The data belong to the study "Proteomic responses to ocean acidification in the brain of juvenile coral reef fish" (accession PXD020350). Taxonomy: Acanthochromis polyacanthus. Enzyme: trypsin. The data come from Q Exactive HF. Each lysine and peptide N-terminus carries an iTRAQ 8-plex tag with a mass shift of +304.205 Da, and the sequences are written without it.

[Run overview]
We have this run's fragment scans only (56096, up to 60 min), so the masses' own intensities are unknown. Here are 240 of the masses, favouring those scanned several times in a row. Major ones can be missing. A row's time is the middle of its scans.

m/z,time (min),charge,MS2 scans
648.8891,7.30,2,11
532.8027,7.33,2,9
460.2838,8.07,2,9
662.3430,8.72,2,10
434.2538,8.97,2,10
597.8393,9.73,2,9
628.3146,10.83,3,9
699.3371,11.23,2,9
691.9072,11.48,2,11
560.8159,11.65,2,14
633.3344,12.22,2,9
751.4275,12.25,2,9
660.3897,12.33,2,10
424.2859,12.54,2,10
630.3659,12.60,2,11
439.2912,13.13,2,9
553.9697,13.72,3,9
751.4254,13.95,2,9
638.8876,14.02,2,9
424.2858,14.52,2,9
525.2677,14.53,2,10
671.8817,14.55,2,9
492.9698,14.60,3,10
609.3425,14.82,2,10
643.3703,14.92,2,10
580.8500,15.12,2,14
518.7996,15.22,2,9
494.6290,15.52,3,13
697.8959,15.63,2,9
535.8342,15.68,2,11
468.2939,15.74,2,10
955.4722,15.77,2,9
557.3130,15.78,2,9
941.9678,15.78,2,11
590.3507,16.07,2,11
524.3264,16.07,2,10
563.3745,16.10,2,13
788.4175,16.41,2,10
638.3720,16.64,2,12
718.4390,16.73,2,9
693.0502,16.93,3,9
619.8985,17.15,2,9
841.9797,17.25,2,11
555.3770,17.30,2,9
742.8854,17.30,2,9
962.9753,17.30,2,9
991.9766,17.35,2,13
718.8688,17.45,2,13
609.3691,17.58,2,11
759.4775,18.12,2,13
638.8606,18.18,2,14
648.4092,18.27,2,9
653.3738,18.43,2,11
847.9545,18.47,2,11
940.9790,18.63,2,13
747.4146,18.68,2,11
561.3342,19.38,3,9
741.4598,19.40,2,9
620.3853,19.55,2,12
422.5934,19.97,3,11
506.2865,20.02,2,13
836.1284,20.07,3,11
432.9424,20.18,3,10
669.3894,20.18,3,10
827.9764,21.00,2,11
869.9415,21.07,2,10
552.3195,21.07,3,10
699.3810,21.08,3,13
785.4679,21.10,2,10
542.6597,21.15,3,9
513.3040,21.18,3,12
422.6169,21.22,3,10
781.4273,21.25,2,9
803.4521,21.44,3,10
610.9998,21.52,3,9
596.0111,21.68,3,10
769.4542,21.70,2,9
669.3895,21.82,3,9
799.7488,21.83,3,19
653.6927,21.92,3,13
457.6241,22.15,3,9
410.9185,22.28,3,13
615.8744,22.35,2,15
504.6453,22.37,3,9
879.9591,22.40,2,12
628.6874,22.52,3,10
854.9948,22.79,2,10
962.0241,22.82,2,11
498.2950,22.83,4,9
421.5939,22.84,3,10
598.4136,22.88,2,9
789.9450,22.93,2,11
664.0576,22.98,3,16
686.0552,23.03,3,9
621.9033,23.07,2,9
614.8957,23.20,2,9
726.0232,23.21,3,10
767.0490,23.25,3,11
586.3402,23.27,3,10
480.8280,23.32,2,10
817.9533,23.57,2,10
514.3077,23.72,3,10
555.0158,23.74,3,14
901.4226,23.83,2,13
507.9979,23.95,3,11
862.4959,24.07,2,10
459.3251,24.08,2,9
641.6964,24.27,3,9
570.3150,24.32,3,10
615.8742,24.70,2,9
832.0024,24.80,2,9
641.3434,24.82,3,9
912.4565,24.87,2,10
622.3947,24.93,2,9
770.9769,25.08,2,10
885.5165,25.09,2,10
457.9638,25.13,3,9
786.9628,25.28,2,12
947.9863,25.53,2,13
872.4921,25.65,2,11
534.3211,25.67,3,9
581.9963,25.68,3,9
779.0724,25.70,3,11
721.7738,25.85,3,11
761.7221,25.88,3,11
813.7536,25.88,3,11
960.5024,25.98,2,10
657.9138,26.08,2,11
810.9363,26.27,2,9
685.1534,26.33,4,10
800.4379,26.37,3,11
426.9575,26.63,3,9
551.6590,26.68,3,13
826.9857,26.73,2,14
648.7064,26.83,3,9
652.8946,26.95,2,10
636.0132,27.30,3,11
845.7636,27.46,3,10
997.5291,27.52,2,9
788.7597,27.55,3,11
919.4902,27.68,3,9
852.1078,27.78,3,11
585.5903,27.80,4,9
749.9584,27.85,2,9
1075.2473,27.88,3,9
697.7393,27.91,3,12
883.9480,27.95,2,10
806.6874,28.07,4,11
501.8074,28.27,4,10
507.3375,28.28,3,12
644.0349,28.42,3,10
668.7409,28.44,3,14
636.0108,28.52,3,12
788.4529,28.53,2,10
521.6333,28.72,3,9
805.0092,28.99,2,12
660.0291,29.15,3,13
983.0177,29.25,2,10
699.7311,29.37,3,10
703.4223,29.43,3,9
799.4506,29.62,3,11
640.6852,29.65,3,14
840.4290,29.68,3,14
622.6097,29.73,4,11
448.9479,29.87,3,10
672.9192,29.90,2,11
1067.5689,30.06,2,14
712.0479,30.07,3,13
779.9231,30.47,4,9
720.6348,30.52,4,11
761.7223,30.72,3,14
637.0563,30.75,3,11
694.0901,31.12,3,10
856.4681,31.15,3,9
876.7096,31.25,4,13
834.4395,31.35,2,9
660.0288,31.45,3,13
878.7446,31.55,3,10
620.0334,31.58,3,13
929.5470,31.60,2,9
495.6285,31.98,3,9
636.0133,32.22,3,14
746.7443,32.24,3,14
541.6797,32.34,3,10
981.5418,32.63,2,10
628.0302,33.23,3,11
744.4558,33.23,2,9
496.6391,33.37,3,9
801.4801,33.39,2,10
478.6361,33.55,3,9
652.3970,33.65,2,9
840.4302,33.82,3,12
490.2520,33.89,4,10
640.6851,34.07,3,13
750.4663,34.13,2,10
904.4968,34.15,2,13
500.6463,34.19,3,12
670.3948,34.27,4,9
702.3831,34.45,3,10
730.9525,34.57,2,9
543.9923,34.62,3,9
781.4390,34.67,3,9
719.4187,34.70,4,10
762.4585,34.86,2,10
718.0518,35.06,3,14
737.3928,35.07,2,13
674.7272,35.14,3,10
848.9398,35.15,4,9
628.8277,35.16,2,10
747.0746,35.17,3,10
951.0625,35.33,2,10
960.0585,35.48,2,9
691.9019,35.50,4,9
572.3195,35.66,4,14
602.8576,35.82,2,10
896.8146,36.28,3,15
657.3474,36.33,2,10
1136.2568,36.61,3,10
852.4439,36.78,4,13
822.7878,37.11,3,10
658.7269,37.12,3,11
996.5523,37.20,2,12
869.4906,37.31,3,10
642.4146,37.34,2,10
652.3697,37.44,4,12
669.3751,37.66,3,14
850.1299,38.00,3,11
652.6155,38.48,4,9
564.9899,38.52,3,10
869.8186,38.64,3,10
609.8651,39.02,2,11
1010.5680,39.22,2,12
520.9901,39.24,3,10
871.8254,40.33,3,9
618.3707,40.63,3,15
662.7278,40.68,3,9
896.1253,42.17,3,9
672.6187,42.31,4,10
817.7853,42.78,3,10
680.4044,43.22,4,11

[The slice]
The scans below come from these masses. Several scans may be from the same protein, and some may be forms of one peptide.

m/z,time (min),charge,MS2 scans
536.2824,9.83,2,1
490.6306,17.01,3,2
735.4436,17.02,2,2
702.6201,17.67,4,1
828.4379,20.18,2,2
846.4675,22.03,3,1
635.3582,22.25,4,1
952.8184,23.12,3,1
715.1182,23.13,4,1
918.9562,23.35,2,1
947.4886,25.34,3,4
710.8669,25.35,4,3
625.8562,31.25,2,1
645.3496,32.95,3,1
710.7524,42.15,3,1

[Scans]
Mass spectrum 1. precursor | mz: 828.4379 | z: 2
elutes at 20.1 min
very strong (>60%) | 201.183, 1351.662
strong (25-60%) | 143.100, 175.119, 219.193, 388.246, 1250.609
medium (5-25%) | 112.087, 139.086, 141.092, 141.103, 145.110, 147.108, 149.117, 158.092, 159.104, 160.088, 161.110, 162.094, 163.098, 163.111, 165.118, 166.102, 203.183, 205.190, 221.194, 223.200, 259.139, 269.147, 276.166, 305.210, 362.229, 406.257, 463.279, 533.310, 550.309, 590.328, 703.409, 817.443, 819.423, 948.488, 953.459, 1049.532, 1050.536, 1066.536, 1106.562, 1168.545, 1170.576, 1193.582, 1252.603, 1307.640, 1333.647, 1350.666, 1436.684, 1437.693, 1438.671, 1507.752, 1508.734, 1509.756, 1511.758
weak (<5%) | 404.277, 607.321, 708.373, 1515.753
First choice: TGSGTMNLGGSLTR
ID confidence: 99%
Identified fragments: 175.119 y1, 276.166 y2, 533.310 y5, 590.328 y6, 703.409 y7, 817.443 y8, 948.488 y9, 1049.532 y10, 1106.562 y11, 1193.582 y12, 1250.609 y13, 406.257 b1, 463.279 b2, 550.309 b3, 607.321 b4, 708.373 b5, 953.459 b7, 1066.536 b8, 158.092 y1-NH3, 259.139 y2-NH3, 819.423 precursor-H2O++, 112.087 R-NH3 immonium, 305.210 cleaved tag, 1050.536 y10 iso1

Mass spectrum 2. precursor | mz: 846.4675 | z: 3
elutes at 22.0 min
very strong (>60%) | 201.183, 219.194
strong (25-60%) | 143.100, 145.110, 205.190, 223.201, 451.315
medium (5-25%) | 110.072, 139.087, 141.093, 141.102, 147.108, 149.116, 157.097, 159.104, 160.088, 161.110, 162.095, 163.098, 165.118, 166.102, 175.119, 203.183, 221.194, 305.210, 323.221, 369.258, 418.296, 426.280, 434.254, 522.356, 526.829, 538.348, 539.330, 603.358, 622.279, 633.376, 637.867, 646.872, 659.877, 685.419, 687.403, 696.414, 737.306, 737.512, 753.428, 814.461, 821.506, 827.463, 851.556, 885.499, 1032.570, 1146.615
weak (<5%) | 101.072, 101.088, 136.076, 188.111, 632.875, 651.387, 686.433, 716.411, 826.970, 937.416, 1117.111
First choice: KNPEQSVNFAEFSK
ID confidence: 90%
Identified fragments: 451.315 y1, 538.348 y2, 685.419 y3, 814.461 y4, 885.499 y5, 1032.570 y6, 1146.615 y7, 737.512 b1, 369.258 b1++, 851.556 b2, 426.280 b2++, 539.330 b4++, 603.358 b5++, 646.872 b6++, 696.414 b7++, 753.428 b8++, 826.970 b9++, 434.254 y5-H2O++, 637.867 b6-H2O++, 687.403 b7-H2O++, 101.072 Q immonium, 305.210 cleaved tag

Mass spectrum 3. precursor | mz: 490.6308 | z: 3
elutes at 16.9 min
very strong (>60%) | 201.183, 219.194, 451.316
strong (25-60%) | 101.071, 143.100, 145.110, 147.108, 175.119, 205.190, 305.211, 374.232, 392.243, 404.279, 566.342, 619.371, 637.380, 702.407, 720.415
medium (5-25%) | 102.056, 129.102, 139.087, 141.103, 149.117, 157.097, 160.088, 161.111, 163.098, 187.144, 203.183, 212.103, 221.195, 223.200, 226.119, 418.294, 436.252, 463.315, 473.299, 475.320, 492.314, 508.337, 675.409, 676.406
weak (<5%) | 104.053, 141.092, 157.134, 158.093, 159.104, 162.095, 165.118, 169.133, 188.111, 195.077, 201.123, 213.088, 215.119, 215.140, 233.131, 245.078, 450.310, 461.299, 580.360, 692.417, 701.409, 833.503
First choice: SVQTLADK
ID confidence: 99%
Identified fragments: 451.316 y1, 566.342 y2, 637.380 y3, 392.243 b1, 619.371 b3, 720.415 b4, 833.503 b5, 473.299 b2-H2O, 702.407 b4-H2O, 463.315 a2, 692.417 a4, 101.071 Q immonium, 305.211 cleaved tag

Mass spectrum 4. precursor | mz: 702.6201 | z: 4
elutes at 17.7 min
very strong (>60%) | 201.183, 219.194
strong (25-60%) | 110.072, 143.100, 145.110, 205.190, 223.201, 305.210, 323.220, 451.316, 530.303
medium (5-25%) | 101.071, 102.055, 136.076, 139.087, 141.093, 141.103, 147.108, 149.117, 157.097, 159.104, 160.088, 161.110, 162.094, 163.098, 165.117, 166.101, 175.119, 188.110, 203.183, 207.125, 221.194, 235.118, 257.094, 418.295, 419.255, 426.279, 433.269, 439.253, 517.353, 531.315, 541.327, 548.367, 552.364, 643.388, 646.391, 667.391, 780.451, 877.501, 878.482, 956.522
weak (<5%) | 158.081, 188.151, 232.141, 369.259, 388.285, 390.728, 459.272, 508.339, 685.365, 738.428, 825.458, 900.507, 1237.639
First choice: QMEKDETVGESSPHIANIGR as its M+1 isotope
ID confidence: 99%
Identified fragments: 175.119 y1, 232.141 y2, 459.272 y4, 530.303 y5, 643.388 y6, 780.451 y7, 390.728 y7++, 877.501 y8, 439.253 y8++, 1237.639 y12, 433.269 b1, 685.365 b6++, 101.071 Q immonium, 102.055 E immonium, 110.072 H immonium, 305.210 cleaved tag

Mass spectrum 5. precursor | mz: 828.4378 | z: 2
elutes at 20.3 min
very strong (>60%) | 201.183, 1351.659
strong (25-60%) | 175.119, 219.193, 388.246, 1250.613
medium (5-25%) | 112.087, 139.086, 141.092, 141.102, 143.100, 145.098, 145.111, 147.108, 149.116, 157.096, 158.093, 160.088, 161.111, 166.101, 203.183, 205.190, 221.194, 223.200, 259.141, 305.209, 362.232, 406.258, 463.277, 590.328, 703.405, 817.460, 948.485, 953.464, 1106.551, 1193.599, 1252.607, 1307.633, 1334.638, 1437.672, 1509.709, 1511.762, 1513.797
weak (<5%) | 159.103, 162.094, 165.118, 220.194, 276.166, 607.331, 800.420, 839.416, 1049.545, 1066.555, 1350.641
The same precursor as scan 1 and at about the same time. The peaks in common include scan 1's y6, y7, y8, y9, y10, y11, y12 and y13.
First choice: TGSGTMNLGGSLTR
ID confidence: 99%
Identified fragments: 175.119 y1, 276.166 y2, 590.328 y6, 703.405 y7, 817.460 y8, 948.485 y9, 1049.545 y10, 1106.551 y11, 1193.599 y12, 1250.613 y13, 406.258 b1, 463.277 b2, 607.331 b4, 839.416 b6, 953.464 b7, 1066.555 b8, 158.093 y1-NH3, 259.141 y2-NH3, 800.420 y8-NH3, 112.087 R-NH3 immonium

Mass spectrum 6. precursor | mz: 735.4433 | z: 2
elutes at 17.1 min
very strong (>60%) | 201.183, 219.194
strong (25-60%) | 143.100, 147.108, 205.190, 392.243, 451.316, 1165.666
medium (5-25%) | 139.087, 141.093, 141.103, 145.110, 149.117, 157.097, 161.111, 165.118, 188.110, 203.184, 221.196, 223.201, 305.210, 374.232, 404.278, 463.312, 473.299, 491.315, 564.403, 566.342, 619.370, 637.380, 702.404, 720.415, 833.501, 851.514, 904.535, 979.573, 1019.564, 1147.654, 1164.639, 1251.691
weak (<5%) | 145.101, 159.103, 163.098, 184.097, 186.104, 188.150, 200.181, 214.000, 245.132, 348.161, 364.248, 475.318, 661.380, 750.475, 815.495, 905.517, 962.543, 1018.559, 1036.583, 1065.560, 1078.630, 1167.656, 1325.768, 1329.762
The same neutral mass as scan 3, at another charge and at about the same time. The peaks in common include that scan's b1, b3, b4, b5, y1, y2 and y3.
First choice: SVQTLADK
ID confidence: 99%
Identified fragments: 451.316 y1, 566.342 y2, 637.380 y3, 750.475 y4, 851.514 y5, 979.573 y6, 1078.630 y7, 392.243 b1, 491.315 b2, 619.370 b3, 720.415 b4, 833.501 b5, 904.535 b6, 1019.564 b7, 962.543 y6-NH3, 473.299 b2-H2O, 702.404 b4-H2O, 815.495 b5-H2O, 364.248 a1, 463.312 a2, 305.210 cleaved tag

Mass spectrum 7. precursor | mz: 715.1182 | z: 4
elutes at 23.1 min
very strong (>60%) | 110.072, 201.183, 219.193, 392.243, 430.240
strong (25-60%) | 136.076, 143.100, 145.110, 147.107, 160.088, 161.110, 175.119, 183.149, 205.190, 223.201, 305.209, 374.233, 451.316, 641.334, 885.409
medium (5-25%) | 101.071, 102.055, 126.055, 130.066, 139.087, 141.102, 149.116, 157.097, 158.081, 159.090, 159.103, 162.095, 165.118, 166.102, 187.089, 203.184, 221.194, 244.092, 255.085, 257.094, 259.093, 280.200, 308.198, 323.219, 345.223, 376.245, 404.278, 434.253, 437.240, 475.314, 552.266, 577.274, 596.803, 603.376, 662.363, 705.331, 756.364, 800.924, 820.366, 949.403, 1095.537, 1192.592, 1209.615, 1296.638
First choice: SPWSNKYEPPIEDGAM(+15.99)PSAR as its M+1 isotope
ID confidence: 90%
Identified fragments: 175.119 y1, 430.240 y4, 577.274 y5, 705.331 y7, 820.366 y8, 949.403 y9, 392.243 b1, 800.924 b8++, 641.334 y7-CH4SO, 756.364 y8-CH4SO, 885.409 y9-CH4SO, 1095.537 y11-CH4SO, 1192.592 y12-CH4SO, 244.092 internal-DGA, 308.198 internal-PPI, 437.240 internal-EPPI, 552.266 internal-PPIED, 102.055 E immonium, 136.076 Y immonium, 159.090 W immonium

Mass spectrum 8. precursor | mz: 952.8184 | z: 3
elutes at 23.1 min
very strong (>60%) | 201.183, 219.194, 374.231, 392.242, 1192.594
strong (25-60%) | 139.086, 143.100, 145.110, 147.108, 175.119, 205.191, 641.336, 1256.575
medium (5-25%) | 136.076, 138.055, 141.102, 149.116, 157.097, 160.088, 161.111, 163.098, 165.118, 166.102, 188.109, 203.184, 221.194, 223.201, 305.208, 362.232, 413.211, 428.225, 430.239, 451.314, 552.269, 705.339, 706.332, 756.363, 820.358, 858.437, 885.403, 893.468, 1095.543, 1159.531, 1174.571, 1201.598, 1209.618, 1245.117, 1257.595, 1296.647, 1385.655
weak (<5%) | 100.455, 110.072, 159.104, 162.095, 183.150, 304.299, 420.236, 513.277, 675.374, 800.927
First choice: SPWSNKYEPPIEDGAM(+15.99)PSAR
ID confidence: 90%
Identified fragments: 175.119 y1, 430.239 y4, 705.339 y7, 820.358 y8, 1159.531 y11, 1256.575 y12, 1385.655 y13, 392.242 b1, 675.374 b3, 800.927 b8++, 413.211 y4-NH3, 513.277 y5-CH4SO, 641.336 y7-CH4SO, 756.363 y8-CH4SO, 885.403 y9-CH4SO, 1095.543 y11-CH4SO, 1192.594 y12-CH4SO, 858.437 b5-H2O, 136.076 Y immonium

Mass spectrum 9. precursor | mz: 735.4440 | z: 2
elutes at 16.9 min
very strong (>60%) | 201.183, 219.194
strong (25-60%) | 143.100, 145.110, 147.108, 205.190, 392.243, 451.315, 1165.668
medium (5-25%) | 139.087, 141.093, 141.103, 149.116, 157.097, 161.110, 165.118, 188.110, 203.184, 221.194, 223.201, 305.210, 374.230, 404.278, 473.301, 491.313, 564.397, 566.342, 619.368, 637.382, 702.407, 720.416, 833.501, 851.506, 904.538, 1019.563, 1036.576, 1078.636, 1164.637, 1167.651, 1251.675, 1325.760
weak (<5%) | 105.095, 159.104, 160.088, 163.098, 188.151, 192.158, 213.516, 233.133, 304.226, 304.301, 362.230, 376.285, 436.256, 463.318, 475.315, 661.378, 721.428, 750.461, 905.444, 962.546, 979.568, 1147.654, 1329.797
The same precursor as scan 6 and at about the same time. Shared peaks include that scan's b7, y1, y2, y3, y4, y5, y6 and y7.
First choice: SVQTLADK
ID confidence: 99%
Identified fragments: 451.315 y1, 566.342 y2, 637.382 y3, 750.461 y4, 851.506 y5, 979.568 y6, 1078.636 y7, 392.243 b1, 491.313 b2, 619.368 b3, 720.416 b4, 833.501 b5, 904.538 b6, 1019.563 b7, 962.546 y6-NH3, 473.301 b2-H2O, 702.407 b4-H2O, 463.318 a2, 305.210 cleaved tag

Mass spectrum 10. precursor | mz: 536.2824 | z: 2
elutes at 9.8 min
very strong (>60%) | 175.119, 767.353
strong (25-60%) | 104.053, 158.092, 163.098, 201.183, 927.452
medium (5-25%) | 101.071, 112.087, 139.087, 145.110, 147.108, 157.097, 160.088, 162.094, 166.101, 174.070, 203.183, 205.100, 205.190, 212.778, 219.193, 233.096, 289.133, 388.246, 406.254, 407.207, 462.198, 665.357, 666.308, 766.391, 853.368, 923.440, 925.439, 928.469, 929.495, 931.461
First choice: no peptide assigned

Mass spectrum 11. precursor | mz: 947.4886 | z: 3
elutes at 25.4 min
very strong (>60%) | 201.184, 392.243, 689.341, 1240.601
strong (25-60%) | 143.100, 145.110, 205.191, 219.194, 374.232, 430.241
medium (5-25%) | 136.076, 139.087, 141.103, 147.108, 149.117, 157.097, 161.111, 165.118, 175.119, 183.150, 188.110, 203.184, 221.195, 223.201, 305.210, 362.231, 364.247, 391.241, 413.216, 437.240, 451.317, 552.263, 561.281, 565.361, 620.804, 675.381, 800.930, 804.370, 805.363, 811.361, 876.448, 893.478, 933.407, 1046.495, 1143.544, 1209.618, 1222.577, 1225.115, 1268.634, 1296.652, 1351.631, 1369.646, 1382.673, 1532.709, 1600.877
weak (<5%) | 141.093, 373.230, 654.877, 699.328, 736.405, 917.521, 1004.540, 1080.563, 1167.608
Compared with scan 8, the neutral mass is about 15.99 Da lighter. The peaks in common include that scan's b1, b3, b8++, y1 and y4. Moved by the same mass: that scan's y7 to 689.341, y8 to 804.370, y11 to 1143.544, y12 to 1240.601, y13 to 1369.646.
First choice: SPWSNKYEPPIEDGAMPSAR
ID confidence: 99%
Identified fragments: 175.119 y1, 430.241 y4, 561.281 y5, 689.341 y7, 804.370 y8, 933.407 y9, 1046.495 y10, 1143.544 y11, 1240.601 y12, 620.804 y12++, 1369.646 y13, 1532.709 y14, 1225.115 y19++, 392.243 b1, 675.381 b3, 876.448 b5, 654.877 b6++, 736.405 b7++, 1600.877 b8, 800.930 b8++, 413.216 y4-NH3, 1222.577 y12-H2O, 1351.631 y13-H2O, 364.247 a1, 437.240 internal-EPPI, 552.263 internal-PPIED, 917.521 internal-PWSNK, 136.076 Y immonium

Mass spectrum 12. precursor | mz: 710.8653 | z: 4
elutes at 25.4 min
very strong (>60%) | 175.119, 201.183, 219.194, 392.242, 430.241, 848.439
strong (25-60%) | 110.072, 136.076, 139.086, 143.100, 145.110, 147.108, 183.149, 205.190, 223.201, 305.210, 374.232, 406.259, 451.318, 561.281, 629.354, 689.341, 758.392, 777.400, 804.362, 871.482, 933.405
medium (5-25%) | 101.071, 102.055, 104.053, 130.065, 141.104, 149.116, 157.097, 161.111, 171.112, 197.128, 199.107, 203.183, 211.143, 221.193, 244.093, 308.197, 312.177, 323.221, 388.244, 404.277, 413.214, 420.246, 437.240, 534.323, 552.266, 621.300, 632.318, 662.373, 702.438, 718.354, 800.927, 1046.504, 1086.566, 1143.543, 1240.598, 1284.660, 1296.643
The same neutral mass as scan 11, in a different charge state and at about the same time. Recurring here: that scan's y4, y5, y7, y8, y9, y10, y11 and y12.
First choice: SPWSNKYEPPIEDGAMPSAR
ID confidence: 99%
Identified fragments: 175.119 y1, 430.241 y4, 561.281 y5, 632.318 y6, 689.341 y7, 804.362 y8, 933.405 y9, 1046.504 y10, 1143.543 y11, 1240.598 y12, 392.242 b1, 800.927 b8++, 413.214 y4-NH3, 244.093 internal-DGA, 308.197 internal-PPI, 437.240 internal-EPPI, 552.266 internal-PPIED, 102.055 E immonium, 104.053 M immonium, 136.076 Y immonium, 305.210 cleaved tag

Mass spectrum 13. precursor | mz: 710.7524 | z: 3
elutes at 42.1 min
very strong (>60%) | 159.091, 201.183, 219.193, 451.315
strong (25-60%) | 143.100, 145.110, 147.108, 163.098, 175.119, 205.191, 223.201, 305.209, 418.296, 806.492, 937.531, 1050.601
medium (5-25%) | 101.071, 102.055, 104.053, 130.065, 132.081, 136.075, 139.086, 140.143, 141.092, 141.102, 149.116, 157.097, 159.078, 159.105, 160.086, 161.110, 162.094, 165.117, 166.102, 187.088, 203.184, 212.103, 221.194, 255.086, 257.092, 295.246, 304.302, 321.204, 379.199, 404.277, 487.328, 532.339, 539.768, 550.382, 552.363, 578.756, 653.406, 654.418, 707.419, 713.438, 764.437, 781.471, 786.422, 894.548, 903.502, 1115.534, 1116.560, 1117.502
First choice: LTSTVMLWLQTTK
ID confidence: 99%
Identified fragments: 451.315 y1, 552.363 y2, 653.406 y3, 781.471 y4, 894.548 y5, 418.296 b1, 707.419 b4, 806.492 b5, 937.531 b6, 1050.601 b7, 764.437 y4-NH3, 101.071 Q immonium, 104.053 M immonium, 159.091 W immonium, 305.209 cleaved tag

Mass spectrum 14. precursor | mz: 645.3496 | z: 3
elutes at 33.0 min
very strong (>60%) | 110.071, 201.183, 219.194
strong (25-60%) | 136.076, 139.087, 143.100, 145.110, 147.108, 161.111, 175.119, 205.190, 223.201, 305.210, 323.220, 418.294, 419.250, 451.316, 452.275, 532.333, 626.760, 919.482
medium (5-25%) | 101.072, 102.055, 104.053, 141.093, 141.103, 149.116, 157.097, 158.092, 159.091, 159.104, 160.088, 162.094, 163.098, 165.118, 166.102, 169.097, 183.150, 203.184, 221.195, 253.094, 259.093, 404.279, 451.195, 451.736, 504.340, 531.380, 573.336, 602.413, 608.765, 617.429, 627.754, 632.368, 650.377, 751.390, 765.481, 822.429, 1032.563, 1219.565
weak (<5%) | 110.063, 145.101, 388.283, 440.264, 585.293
First choice: FPTHDLPAFLQMGR
ID confidence: 90%
Identified fragments: 175.119 y1, 751.390 y6, 822.429 y7, 919.482 y8, 1032.563 y9, 452.275 b1, 650.377 b3, 451.736 b5++, 158.092 y1-NH3, 632.368 b3-H2O, 451.195 internal-PTHD, 101.072 Q immonium, 104.053 M immonium, 110.071 H immonium, 305.210 cleaved tag

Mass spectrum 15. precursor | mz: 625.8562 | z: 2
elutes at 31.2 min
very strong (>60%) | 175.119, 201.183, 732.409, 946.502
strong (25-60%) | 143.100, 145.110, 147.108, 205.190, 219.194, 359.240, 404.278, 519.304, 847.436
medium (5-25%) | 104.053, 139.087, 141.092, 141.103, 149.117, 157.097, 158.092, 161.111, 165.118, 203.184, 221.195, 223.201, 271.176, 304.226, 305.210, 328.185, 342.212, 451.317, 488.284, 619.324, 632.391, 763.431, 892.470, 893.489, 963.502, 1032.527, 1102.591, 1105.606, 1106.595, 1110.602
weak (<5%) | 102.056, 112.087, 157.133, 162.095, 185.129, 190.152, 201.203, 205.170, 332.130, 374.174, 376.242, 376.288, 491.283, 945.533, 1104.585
First choice: VDLMEALR
ID confidence: 99%
Identified fragments: 175.119 y1, 359.240 y3, 488.284 y4, 619.324 y5, 732.409 y6, 847.436 y7, 404.278 b1, 519.304 b2, 632.391 b3, 763.431 b4, 892.470 b5, 963.502 b6, 158.092 y1-NH3, 271.176 y2-NH3, 342.212 y3-NH3, 376.288 a1, 157.133 internal-AL-CO, 185.129 internal-AL, 332.130 internal-MEA, 374.174 internal-LME, 102.056 E immonium, 104.053 M immonium, 112.087 R-NH3 immonium, 305.210 cleaved tag

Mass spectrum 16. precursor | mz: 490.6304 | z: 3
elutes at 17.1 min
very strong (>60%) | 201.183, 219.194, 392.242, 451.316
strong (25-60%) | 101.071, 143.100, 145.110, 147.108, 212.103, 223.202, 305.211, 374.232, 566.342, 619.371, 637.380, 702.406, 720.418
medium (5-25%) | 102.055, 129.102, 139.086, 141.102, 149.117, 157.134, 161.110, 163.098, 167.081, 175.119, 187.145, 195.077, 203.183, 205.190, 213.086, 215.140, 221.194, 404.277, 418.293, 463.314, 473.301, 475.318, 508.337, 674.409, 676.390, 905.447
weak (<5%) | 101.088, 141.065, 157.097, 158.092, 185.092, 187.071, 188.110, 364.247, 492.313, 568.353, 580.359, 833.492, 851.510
Same precursor as scan 3 and at about the same time. Shared peaks include that scan's b1, b3, b4, b5, y1, y2 and y3.
First choice: SVQTLADK
ID confidence: 99%
Identified fragments: 451.316 y1, 566.342 y2, 637.380 y3, 851.510 y5, 392.242 b1, 619.371 b3, 720.418 b4, 833.492 b5, 473.301 b2-H2O, 702.406 b4-H2O, 364.247 a1, 463.314 a2, 101.071 Q immonium, 305.211 cleaved tag

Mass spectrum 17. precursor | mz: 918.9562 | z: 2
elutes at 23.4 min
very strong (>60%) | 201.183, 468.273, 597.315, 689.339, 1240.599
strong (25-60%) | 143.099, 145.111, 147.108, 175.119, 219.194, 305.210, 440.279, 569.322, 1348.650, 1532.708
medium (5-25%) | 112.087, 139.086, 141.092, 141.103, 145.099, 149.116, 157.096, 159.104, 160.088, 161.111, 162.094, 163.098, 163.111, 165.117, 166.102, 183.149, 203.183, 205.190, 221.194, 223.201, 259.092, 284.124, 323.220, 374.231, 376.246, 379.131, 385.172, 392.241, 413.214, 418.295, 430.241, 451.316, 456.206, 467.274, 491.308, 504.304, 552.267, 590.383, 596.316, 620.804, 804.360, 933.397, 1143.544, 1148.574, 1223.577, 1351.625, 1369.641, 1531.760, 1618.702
Relative to scan 12, this peptide measures about 1003.53 Da lighter. The peaks in common include scan 12's y1, y4, y7, y8, y9, y11 and y12.
First choice: YEPPIEDGAMPSAR
ID confidence: 99%
Identified fragments: 175.119 y1, 430.241 y4, 689.339 y7, 804.360 y8, 933.397 y9, 1143.544 y11, 1240.599 y12, 620.804 y12++, 1369.641 y13, 468.273 b1, 597.315 b2, 1148.574 b7, 413.214 y4-NH3, 1223.577 y12-NH3, 1351.625 y13-H2O, 440.279 a1, 569.322 a2, 552.267 internal-PPIED, 112.087 R-NH3 immonium, 305.210 cleaved tag

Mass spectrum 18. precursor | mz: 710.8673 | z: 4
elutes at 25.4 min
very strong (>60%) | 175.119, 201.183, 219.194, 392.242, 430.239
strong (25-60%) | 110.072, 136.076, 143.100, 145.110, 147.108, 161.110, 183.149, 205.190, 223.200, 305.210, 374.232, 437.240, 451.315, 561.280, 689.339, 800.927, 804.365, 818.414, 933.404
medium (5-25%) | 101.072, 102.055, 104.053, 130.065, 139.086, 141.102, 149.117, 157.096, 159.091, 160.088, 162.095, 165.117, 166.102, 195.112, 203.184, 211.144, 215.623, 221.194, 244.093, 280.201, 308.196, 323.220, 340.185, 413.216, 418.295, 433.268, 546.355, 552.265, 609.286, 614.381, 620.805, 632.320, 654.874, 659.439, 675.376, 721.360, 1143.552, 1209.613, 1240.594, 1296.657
Same neutral mass as scan 11, in a different charge state and at about the same time. The peaks in common include scan 11's y4, y5, y7, y8, y9, y11, y12 and y12++.
First choice: SPWSNKYEPPIEDGAMPSAR
ID confidence: 99%
Identified fragments: 175.119 y1, 430.239 y4, 215.623 y4++, 561.280 y5, 632.320 y6, 689.339 y7, 804.365 y8, 933.404 y9, 1143.552 y11, 1240.594 y12, 620.805 y12++, 392.242 b1, 675.376 b3, 654.874 b6++, 800.927 b8++, 413.216 y4-NH3, 244.093 internal-DGA, 308.196 internal-PPI, 340.185 internal-PIE, 437.240 internal-EPPI, 552.265 internal-PPIED, 609.286 internal-PPIEDG, 102.055 E immonium, 104.053 M immonium, 136.076 Y immonium, 159.091 W immonium, 305.210 cleaved tag

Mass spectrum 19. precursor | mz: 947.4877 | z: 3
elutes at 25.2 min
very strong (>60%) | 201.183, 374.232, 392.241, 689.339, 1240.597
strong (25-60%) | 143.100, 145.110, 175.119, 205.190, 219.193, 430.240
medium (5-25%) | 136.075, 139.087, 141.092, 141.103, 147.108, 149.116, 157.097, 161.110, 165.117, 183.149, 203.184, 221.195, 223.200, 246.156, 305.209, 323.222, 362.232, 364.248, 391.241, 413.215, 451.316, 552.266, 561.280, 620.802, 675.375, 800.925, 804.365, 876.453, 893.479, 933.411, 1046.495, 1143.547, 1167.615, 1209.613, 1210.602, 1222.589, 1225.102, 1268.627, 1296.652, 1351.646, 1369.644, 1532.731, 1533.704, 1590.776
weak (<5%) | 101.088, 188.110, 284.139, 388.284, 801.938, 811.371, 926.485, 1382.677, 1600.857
The same neutral mass as scan 18, at another charge and at about the same time. Shared peaks include scan 18's y4, y5, y7, y8, y9, y11, y12 and y12++.
First choice: SPWSNKYEPPIEDGAMPSAR
ID confidence: 99%
Identified fragments: 175.119 y1, 246.156 y2, 430.240 y4, 561.280 y5, 689.339 y7, 804.365 y8, 933.411 y9, 1046.495 y10, 1143.547 y11, 1240.597 y12, 620.802 y12++, 1369.644 y13, 1225.102 y19++, 392.241 b1, 675.375 b3, 876.453 b5, 1600.857 b8, 800.925 b8++, 413.215 y4-NH3, 1222.589 y12-H2O, 364.248 a1, 284.139 internal-PW, 552.266 internal-PPIED, 136.075 Y immonium

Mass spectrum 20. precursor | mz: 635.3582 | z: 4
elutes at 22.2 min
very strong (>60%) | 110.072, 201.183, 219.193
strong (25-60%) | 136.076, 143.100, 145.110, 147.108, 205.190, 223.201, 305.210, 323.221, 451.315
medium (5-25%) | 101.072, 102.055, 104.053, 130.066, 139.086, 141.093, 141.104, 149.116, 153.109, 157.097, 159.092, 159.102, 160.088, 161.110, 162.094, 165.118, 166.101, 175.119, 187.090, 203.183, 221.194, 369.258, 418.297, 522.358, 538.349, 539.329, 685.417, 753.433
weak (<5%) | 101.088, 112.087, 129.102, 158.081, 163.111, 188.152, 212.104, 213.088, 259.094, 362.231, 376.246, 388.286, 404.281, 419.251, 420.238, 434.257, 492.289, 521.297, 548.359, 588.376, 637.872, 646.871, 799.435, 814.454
First choice: KNPEQSVNFAEFSK as its M+1 isotope
ID confidence: 90%
Identified fragments: 451.315 y1, 538.349 y2, 685.417 y3, 814.454 y4, 369.258 b1++, 539.329 b4++, 646.871 b6++, 753.433 b8++, 637.872 b6-H2O++, 101.072 Q immonium, 102.055 E immonium, 305.210 cleaved tag

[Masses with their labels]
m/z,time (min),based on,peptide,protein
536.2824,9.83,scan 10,no label,-
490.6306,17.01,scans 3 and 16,SVQTLADK,F-actin-capping protein subunit beta (A0A3Q1EDM9)
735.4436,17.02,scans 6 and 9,SVQTLADK,F-actin-capping protein subunit beta (A0A3Q1EDM9)
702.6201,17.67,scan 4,QMEKDETVGESSPHIANIGR as its M+1 isotope,F-actin-capping protein subunit beta (A0A3Q1EDM9)
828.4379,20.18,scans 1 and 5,TGSGTMNLGGSLTR,F-actin-capping protein subunit beta (A0A3Q1EDM9)
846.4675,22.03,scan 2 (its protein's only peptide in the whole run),KNPEQSVNFAEFSK,HMG box domain-containing protein (A0A3Q1FI03) (rests on one peptide)
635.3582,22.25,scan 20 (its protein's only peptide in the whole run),KNPEQSVNFAEFSK as its M+1 isotope,HMG box domain-containing protein (A0A3Q1FI03) (rests on one peptide)
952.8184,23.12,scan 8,SPWSNKYEPPIEDGAM(+15.99)PSAR,F-actin-capping protein subunit beta (A0A3Q1EDM9)
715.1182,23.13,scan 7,SPWSNKYEPPIEDGAM(+15.99)PSAR as its M+1 isotope,F-actin-capping protein subunit beta (A0A3Q1EDM9)
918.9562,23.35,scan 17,YEPPIEDGAMPSAR,F-actin-capping protein subunit beta (A0A3Q1EDM9)
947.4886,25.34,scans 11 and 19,SPWSNKYEPPIEDGAMPSAR,F-actin-capping protein subunit beta (A0A3Q1EDM9)
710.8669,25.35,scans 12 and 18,SPWSNKYEPPIEDGAMPSAR,F-actin-capping protein subunit beta (A0A3Q1EDM9)
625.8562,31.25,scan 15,VDLMEALR,F-actin-capping protein subunit beta (A0A3Q1EDM9)
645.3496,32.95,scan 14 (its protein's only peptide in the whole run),FPTHDLPAFLQMGR,pantothenate kinase (A0A3Q1EH19) (rests on one peptide)
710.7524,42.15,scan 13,LTSTVMLWLQTTK,F-actin-capping protein subunit beta (A0A3Q1EDM9)

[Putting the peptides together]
- Scans 1, 3, 4, 5, 6, 7, 8, 9, 11, 12, 13, 15, 16, 17, 18 and 19: 7 peptides of F-actin-capping protein subunit beta (A0A3Q1EDM9). These scans cover residues 73-92, 169-215, 245-252 and 260-267 of its 272 residues.